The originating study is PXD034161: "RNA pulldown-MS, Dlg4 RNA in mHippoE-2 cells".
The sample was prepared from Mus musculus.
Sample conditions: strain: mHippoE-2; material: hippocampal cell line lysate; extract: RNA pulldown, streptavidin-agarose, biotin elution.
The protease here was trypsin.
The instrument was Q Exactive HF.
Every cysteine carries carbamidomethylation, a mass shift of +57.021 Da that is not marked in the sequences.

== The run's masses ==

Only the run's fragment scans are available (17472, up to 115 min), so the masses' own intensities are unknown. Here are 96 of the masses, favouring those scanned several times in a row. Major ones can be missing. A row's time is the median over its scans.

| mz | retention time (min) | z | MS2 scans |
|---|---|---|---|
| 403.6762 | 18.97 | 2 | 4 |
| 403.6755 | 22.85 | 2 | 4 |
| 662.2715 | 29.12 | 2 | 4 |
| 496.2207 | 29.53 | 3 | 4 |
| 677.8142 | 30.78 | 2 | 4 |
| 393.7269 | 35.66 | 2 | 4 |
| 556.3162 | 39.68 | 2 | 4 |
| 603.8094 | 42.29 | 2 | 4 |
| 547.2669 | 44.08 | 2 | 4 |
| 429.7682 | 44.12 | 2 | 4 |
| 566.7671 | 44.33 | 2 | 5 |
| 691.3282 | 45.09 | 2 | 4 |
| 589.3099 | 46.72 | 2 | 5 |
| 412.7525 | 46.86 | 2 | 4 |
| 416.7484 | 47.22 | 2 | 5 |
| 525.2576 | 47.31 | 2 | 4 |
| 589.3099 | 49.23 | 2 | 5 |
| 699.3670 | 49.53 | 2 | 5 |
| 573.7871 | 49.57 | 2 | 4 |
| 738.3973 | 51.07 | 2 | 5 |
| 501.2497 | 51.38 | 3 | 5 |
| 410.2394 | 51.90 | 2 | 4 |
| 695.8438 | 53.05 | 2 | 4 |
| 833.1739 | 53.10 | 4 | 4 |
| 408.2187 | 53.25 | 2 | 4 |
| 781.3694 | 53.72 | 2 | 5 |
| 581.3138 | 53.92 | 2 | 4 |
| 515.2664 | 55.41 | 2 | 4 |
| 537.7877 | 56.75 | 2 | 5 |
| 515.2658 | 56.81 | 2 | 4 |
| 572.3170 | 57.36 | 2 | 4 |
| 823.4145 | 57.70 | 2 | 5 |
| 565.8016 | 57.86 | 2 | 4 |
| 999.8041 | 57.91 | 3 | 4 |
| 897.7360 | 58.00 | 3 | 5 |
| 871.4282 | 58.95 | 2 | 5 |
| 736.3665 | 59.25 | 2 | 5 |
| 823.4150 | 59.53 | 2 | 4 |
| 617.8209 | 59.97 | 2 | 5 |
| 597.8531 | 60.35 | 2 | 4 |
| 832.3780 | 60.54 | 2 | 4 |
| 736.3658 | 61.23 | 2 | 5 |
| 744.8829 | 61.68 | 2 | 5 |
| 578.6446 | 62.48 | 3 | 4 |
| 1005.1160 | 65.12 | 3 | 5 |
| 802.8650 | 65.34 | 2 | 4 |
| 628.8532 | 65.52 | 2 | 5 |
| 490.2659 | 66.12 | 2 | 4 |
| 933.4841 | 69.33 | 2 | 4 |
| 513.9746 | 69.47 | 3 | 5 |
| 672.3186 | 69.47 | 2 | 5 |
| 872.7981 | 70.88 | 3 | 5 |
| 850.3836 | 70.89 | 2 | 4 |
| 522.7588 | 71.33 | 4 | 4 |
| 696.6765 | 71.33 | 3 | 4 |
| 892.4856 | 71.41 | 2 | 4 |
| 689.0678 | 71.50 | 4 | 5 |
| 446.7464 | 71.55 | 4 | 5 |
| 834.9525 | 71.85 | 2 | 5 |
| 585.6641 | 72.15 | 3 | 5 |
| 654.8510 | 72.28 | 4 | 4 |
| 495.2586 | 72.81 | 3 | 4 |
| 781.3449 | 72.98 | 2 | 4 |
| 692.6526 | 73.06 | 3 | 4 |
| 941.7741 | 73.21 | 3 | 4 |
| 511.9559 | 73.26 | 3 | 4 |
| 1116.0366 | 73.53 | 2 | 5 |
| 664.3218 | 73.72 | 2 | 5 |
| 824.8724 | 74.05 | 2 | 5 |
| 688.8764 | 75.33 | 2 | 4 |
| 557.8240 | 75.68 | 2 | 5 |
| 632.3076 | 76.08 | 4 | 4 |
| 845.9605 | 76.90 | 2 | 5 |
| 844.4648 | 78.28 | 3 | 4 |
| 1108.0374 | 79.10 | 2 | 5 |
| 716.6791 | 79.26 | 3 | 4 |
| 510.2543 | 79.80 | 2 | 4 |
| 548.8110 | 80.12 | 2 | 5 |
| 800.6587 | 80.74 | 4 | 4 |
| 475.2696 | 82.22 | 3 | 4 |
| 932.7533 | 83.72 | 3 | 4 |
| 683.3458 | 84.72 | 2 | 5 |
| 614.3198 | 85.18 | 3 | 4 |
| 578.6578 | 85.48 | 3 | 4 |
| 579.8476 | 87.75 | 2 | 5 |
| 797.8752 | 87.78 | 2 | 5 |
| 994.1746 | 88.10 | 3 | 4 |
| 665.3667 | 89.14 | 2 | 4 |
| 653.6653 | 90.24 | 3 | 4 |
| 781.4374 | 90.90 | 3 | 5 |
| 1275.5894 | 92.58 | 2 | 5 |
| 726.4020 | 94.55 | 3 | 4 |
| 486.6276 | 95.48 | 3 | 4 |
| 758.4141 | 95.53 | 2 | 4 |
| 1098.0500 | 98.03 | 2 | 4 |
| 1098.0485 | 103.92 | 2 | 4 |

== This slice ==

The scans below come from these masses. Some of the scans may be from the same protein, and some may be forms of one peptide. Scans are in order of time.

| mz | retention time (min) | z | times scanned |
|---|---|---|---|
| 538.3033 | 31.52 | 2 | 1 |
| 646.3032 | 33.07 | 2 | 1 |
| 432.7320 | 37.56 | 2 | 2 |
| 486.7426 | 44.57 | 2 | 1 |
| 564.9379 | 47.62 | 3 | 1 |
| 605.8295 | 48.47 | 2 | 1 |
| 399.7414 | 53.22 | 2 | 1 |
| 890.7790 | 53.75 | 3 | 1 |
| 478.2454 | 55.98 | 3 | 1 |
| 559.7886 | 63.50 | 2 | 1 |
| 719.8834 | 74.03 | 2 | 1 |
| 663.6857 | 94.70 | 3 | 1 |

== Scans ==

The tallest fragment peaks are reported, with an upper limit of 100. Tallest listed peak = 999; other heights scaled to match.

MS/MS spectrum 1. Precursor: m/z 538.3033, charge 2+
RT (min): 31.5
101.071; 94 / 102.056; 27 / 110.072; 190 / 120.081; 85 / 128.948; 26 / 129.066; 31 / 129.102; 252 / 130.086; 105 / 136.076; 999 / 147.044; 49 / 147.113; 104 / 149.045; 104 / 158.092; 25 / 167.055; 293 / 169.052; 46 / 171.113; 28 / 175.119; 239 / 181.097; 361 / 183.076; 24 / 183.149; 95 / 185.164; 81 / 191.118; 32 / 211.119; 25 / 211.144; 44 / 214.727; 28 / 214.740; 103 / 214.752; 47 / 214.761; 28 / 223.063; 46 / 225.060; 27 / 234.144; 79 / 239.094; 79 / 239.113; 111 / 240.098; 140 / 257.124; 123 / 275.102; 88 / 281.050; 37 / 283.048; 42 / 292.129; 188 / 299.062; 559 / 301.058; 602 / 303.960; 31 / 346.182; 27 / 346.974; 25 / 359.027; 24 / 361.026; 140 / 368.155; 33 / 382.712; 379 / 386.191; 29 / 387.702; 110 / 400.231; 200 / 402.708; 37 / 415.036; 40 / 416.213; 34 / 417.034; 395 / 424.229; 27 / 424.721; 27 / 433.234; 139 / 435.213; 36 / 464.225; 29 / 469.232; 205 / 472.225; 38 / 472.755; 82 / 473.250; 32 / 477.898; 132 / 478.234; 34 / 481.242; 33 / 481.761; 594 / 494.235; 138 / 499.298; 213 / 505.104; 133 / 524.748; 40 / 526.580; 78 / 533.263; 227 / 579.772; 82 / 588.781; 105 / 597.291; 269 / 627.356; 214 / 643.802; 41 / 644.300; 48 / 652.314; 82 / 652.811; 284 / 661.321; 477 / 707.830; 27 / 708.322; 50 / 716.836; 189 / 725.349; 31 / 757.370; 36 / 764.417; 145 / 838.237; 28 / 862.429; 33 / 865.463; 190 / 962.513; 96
Peak annotations:
- imm. Q, 101.071
- imm. H, 110.072
- y1-NH3, 158.092
- y1, 175.119
- a2, 183.149
- b2, 211.144
- y7++, 382.712
- y4, 400.231
- y8-H2O++, 424.229
- y8-NH3++, 424.721
- y8++, 433.234
- PTHQ internal, 464.225
- y9-H2O++, 472.755
- y9-NH3++, 473.250
- y9++, 481.761
- y5, 499.298
- y6, 627.356
- y7, 764.417
- y8, 865.463
- y9, 962.513
Best candidate: IPTHQVGPAR [0.99]
Source protein: Tastin (Troap, B7ZNG4)

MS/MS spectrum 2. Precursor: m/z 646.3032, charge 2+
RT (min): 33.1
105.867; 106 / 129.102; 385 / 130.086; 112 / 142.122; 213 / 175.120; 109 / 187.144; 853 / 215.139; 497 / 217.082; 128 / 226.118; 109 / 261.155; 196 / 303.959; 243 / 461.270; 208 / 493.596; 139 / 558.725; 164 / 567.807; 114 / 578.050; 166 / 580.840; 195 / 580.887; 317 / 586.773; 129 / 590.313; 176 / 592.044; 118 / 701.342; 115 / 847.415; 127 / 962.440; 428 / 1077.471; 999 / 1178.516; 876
Peak annotations:
- y1, 175.120
- a2, 187.144
- b2, 215.139
- y9, 1077.471
- y10, 1178.516
Best candidate: LTQVDACEEAR [0.80]
Source protein: Single-pass membrane and coiled-coil domain-containing protein 2 (Smco2, Q9DA21), if the peptide is right

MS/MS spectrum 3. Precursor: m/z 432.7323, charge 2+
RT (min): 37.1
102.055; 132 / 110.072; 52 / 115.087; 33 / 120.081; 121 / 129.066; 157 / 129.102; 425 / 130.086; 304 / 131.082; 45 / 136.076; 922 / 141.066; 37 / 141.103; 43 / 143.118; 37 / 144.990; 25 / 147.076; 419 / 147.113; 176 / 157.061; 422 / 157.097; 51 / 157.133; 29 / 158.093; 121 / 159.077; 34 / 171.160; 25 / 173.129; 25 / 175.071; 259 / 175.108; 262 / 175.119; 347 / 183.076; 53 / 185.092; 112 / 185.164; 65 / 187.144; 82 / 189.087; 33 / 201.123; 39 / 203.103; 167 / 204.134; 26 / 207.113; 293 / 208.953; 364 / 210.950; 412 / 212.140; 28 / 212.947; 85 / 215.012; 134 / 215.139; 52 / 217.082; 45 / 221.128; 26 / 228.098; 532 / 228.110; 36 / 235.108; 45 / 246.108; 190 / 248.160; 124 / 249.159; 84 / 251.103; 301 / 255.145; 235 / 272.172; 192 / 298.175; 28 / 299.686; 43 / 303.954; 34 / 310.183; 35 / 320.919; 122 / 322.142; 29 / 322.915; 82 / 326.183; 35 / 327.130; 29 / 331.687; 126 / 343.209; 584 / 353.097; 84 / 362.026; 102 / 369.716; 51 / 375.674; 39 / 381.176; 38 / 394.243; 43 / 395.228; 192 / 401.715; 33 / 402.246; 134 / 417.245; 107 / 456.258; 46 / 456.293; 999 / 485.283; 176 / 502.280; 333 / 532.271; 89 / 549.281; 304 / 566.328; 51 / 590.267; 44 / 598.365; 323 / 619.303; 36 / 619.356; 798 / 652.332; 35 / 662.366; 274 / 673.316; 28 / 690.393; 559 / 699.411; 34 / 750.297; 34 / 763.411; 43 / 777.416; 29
Peak annotations:
- SA-CO internal, 131.082
- imm. Y, 136.076
- SA-H2O internal, 141.066
- a2, 147.076
- b2-H2O, 157.061
- y1-NH3, 158.093
- SA internal, 159.077
- b2, 175.071
- y1, 175.119
- AY-CO internal, 207.113
- b3-H2O, 228.098
- AY internal, 235.108
- b3, 246.108
- y2-NH3, 255.145
- y2, 272.172
- y5++, 310.183
- SAY internal, 322.142
- y3-NH3, 326.183
- y3, 343.209
- y4, 456.293
- y5, 619.356
- y6, 690.393
Best candidate: SSAYLAPR [0.99]
Source protein: Tastin (Troap, B7ZNG4)

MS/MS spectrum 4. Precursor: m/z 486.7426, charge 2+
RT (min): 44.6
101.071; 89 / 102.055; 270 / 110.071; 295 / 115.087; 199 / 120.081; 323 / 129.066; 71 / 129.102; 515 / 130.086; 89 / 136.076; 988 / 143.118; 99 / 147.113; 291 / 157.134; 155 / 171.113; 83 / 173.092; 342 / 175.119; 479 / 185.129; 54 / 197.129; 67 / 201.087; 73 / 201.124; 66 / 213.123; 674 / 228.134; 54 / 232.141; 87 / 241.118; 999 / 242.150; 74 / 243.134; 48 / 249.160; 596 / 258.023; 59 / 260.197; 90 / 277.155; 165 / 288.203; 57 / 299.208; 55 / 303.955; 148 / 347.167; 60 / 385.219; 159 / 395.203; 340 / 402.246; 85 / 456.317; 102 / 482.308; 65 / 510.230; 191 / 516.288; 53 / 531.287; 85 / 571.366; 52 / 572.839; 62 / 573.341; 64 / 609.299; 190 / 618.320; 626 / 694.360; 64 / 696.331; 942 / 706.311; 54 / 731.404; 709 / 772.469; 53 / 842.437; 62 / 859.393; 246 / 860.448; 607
Peak annotations:
- imm. Y, 136.076
- y1, 175.119
- y2, 232.141
- a2, 249.160
- b2, 277.155
- y3, 395.203
- y4, 510.230
- y5, 609.299
- y6, 696.331
- y7, 859.393
Best candidate: LYSVDYGR [0.99]
Source protein: Nuclear valosin-containing protein-like (Nvl, Q9DBY8)

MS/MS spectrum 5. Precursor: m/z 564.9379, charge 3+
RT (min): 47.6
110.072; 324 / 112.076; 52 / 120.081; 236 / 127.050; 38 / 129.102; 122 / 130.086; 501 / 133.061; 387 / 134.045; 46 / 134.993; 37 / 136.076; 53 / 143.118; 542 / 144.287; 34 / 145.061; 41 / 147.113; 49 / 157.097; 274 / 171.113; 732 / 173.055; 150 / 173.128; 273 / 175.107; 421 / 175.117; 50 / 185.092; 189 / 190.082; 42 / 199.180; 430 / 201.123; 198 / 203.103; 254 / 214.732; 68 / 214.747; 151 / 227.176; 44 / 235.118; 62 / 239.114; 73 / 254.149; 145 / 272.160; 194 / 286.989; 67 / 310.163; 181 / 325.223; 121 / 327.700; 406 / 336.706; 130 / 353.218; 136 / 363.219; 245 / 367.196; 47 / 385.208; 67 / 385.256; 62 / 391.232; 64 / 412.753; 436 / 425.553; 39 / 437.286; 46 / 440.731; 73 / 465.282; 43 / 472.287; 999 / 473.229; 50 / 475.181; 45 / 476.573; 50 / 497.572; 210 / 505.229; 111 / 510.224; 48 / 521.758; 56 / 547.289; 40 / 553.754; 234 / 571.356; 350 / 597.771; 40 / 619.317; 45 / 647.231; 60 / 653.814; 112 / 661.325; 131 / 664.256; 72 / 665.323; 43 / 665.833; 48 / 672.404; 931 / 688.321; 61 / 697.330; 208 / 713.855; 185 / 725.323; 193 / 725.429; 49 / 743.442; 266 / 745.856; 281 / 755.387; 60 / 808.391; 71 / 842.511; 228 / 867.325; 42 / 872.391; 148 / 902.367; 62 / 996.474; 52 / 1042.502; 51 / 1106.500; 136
Peak annotations:
- imm. H, 110.072
- imm. F, 120.081
- a2, 175.107
- y1, 175.117
- b2-H2O, 185.092
- b2, 203.103
- a3, 272.160
- PSLS internal, 385.208
- y9-CH4SO++, 473.229
- y14+++, 497.572
- y9++, 505.229
- y10-CH4SO++, 521.758
- y10++, 553.754
- PSLSPH internal, 619.317
- y12++, 653.814
- y7-CH4SO, 661.325
- y13-H2O++, 688.321
- y13++, 697.330
- y14-CH4SO++, 713.855
- y7, 725.323
- y14++, 745.856
- y8-CH4SO, 808.391
- y8, 872.391
- y10-CH4SO, 1042.502
- y10, 1106.500
Best candidate: TTPSLSPHFSSATM(+15.99)GR [0.99]
Source protein: Pleckstrin homology-like domain family B member 2 (Phldb2, Q8K1N2)

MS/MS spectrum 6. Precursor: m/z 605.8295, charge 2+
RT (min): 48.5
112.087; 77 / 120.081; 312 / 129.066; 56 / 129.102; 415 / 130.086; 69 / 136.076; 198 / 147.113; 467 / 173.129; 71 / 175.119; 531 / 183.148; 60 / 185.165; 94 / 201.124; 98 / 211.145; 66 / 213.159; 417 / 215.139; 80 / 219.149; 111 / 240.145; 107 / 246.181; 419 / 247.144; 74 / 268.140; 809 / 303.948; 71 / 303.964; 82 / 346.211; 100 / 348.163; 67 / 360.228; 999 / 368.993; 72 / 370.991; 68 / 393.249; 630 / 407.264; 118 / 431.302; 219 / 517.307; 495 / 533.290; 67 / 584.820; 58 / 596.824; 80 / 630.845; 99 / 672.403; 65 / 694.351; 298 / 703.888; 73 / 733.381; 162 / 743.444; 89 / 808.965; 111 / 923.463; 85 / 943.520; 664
Peak annotations:
- imm. R-NH3, 112.087
- y1, 175.119
- a2, 240.145
- b2, 268.140
- b3-NH3, 348.163
- y5, 517.307
- p-H2O++, 596.824
- b6, 694.351
- y7, 733.381
- b9, 923.463
- y9, 943.520
Best candidate: (-17.03)-QRPLTDTAGLR [0.99]
Source protein: Tastin (Troap, B7ZNG4)

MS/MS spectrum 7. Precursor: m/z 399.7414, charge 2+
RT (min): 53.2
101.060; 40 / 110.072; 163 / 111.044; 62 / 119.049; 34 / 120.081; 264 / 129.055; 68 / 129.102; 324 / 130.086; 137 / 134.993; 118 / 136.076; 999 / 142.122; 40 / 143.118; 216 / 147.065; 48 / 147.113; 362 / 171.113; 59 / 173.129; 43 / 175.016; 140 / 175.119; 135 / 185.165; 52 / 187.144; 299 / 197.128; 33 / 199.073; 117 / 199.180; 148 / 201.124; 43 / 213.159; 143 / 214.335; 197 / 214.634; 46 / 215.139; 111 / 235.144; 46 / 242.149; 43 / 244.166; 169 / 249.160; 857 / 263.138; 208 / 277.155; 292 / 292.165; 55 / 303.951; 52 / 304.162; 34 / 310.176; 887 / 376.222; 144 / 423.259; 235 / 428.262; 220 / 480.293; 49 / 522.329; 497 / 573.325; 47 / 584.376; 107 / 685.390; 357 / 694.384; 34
Peak annotations: -
Best candidate: unknown

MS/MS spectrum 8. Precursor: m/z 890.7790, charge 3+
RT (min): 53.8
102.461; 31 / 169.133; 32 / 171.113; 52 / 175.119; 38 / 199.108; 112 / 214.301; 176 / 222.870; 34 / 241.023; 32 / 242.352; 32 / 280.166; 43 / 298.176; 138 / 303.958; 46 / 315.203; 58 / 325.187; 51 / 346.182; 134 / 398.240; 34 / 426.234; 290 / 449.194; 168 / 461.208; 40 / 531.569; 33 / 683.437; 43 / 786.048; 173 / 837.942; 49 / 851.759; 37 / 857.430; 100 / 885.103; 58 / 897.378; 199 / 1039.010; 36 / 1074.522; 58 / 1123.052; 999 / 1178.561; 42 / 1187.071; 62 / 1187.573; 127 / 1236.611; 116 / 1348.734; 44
Peak annotations:
- a2, 171.113
- y1, 175.119
- b2, 199.108
- b3-H2O, 280.166
- b3, 298.176
- PVQ internal, 325.187
- y4, 346.182
- a4, 398.240
- b4, 426.234
- y9++, 449.194
- y5, 461.208
- b16++, 837.942
- p-NH3+++, 885.103
- y9, 897.378
- y20++, 1039.010
- y21++, 1074.522
- y22++, 1123.052
- y23-NH3++, 1178.561
- y23++, 1187.071
- y23++ 13C, 1187.573
- y24++, 1236.611
Best candidate: TPVQPASLPLRGEQEAVPHSDDGGGR [0.90]
Source protein: Tastin (Troap, B7ZNG4)

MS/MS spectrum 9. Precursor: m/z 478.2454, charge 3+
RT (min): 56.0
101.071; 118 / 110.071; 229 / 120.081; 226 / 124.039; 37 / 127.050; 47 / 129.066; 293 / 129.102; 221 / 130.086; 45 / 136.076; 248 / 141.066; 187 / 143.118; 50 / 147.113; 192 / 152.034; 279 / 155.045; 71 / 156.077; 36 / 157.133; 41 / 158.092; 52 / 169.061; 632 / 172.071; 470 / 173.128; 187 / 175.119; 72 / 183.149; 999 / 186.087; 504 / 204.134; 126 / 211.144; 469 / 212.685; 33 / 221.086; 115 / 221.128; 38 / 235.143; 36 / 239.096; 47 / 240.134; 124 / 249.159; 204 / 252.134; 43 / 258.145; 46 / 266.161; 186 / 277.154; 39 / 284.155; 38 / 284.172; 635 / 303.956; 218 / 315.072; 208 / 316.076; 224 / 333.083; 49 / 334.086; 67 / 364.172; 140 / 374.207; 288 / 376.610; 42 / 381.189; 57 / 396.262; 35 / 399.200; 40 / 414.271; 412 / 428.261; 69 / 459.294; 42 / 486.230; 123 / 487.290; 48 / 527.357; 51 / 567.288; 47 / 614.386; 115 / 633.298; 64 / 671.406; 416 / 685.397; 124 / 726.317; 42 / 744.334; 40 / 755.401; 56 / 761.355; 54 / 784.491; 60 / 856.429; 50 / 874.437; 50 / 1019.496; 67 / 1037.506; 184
Peak annotations:
- imm. Q, 101.071
- imm. H, 110.071
- imm. F, 120.081
- y1-H2O, 129.102
- y1-NH3, 130.086
- imm. Y, 136.076
- y1, 147.113
- a2, 158.092
- b2-NH3, 169.061
- b2, 186.087
- y2-H2O, 266.161
- y2, 284.172
- PIY internal, 374.207
- y3-H2O, 381.189
- y3, 399.200
- y4, 486.230
- PIYI internal, 487.290
- y9-NH3++, 567.288
- y5, 633.298
- y6-NH3, 744.334
- y6, 761.355
- y7-H2O, 856.429
- y7, 874.437
- y8-H2O, 1019.496
- y8, 1037.506
Best candidate: GQPIYIQFSN(+0.98)HK [0.99]
Source protein: Polypyrimidine tract-binding protein 1 (Ptbp1, P17225)

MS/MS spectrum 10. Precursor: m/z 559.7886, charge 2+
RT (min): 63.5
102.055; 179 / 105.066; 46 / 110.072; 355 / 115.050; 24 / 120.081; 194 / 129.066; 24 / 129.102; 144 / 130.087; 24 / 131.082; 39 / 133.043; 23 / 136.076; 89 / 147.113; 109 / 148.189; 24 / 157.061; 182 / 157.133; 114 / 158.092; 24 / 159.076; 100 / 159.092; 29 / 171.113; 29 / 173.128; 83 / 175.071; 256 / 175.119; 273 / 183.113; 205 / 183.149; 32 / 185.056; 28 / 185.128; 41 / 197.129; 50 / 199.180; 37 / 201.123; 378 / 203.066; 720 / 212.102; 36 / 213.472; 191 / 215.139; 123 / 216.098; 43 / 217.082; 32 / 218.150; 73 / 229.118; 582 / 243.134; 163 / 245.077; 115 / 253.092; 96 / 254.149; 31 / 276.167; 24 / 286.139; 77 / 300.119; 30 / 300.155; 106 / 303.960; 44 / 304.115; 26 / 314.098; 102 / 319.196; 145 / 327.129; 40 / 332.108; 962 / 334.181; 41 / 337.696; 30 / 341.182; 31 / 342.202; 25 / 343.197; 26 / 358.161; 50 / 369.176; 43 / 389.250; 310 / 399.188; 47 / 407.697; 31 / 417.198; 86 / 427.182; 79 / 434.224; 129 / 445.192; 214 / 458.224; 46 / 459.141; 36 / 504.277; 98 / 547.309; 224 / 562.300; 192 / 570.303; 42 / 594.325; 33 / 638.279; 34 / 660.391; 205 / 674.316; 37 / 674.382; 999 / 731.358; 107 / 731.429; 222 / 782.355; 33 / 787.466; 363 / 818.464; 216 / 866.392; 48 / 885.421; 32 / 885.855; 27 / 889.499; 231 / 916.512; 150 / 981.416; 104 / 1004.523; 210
Peak annotations:
- imm. E, 102.055
- y1-NH3, 158.092
- a2, 175.071
- y1, 175.119
- b2-H2O, 185.056
- b2, 203.066
- y2, 276.167
- LGD internal, 286.139
- a3, 304.115
- b3-H2O, 314.098
- b3, 332.108
- y6++, 337.696
- DEL internal, 358.161
- y3, 389.250
- a4, 417.198
- b4-H2O, 427.182
- b4, 445.192
- y4, 504.277
- y6, 674.382
- y7, 787.466
- y8, 916.512
Best candidate: SDELLGDLTR [0.99]
Source protein: Pleckstrin homology-like domain family B member 2 (Phldb2, Q8K1N2)
Likely co-fragmented peptide: LDASAILDTAK/2 at m/z 559.31, with y1 147.113, y2 218.150, b2 229.118, b3 300.155, y3 319.196, y4 434.224, b5 458.224, y5 547.309, y6 660.391, y7 731.429, y8 818.464, y9 889.499, y10 1004.523

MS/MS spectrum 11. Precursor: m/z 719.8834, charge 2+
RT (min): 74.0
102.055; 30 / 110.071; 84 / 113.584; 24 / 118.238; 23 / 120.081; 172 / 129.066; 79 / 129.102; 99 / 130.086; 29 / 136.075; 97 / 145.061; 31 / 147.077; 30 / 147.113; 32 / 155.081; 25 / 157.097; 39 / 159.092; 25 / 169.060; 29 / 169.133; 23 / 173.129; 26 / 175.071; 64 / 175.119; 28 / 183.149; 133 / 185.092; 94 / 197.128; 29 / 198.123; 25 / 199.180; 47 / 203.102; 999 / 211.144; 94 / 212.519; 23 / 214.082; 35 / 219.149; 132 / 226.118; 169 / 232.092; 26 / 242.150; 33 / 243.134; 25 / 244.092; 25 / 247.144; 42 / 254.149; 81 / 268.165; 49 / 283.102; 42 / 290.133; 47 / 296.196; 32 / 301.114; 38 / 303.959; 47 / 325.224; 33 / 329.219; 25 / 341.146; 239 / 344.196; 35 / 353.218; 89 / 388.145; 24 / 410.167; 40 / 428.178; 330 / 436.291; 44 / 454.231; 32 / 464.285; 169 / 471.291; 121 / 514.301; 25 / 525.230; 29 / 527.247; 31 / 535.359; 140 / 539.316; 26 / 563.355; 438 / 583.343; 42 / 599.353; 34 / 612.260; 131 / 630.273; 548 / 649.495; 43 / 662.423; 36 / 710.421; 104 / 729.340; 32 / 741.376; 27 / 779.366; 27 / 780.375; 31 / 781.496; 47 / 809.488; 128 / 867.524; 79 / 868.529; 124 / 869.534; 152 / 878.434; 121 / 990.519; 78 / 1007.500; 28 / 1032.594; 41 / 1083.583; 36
Peak annotations:
- imm. F, 120.081
- y2-H2O, 185.092
- y2, 203.102
- a2, 219.149
- b2, 247.144
- GPV internal, 254.149
- PIG internal, 268.165
- y3, 290.133
- PVV internal, 296.196
- PQD internal, 341.146
- b3, 344.196
- GPVV internal, 353.218
- PQDS internal, 428.178
- PIGPV internal, 464.285
- b5, 514.301
- PQDSP internal, 525.230
- PIGPVV internal, 563.355
- y6-H2O, 612.260
- y6, 630.273
- b7, 710.421
- y7, 729.340
- a8, 781.496
- b8, 809.488
Best candidate: FVPIGPVVPQDSPS [0.99]
Source protein: Tastin (Troap, B7ZNG4)

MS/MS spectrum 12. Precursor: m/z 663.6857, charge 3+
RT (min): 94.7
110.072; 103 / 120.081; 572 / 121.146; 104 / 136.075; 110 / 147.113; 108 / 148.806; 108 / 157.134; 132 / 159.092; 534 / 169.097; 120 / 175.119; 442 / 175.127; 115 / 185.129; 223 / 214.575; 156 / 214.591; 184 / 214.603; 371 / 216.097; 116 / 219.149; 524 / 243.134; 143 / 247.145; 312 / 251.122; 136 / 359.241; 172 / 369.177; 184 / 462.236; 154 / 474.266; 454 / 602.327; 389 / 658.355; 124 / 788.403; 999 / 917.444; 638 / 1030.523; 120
Peak annotations:
- imm. F, 120.081
- AL-CO internal, 157.134
- imm. W, 159.092
- y1, 175.119
- AL internal, 185.129
- TN internal, 216.097
- a2, 219.149
- LE internal, 243.134
- b2, 247.145
- y3, 359.241
- b4, 462.236
- y4, 474.266
- y5, 602.327
- b6, 658.355
- y6, 788.403
- y7, 917.444
- y8, 1030.523
Best candidate: VFTNPVVTTLEWQDALR [0.99]
Source protein: Tastin (Troap, B7ZNG4)

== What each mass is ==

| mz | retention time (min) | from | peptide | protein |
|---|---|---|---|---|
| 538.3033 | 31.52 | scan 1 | IPTHQVGPAR | Troap |
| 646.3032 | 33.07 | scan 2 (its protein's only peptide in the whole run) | LTQVDACEEAR (uncertain) | Smco2, if the peptide is right (rests on one peptide) |
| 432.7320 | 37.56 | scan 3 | SSAYLAPR | Troap |
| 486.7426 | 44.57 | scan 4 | LYSVDYGR | Nvl |
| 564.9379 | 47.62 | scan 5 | TTPSLSPHFSSATM(+15.99)GR | Phldb2 |
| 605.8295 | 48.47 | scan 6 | (-17.03)-QRPLTDTAGLR | Troap |
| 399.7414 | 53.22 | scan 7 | not assigned | - |
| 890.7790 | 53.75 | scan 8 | TPVQPASLPLRGEQEAVPHSDDGGGR | Troap |
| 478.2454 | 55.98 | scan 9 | GQPIYIQFSN(+0.98)HK | Ptbp1 |
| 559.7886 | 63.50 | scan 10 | SDELLGDLTR | Phldb2 |
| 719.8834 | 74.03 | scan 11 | FVPIGPVVPQDSPS | Troap |
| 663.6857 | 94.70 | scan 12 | VFTNPVVTTLEWQDALR | Troap |

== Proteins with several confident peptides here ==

- Scans 1, 3, 6, 8, 11 and 12: 6 peptides of Tastin (Troap, B7ZNG4). These scans cover residues 61-71, 168-185, 258-283 and 638-668 of its 668 residues.
- Scans 5 and 10: 2 peptides of Pleckstrin homology-like domain family B member 2 (Phldb2, Q8K1N2). These scans cover residues 536-545 and 900-915 of its 1249 residues.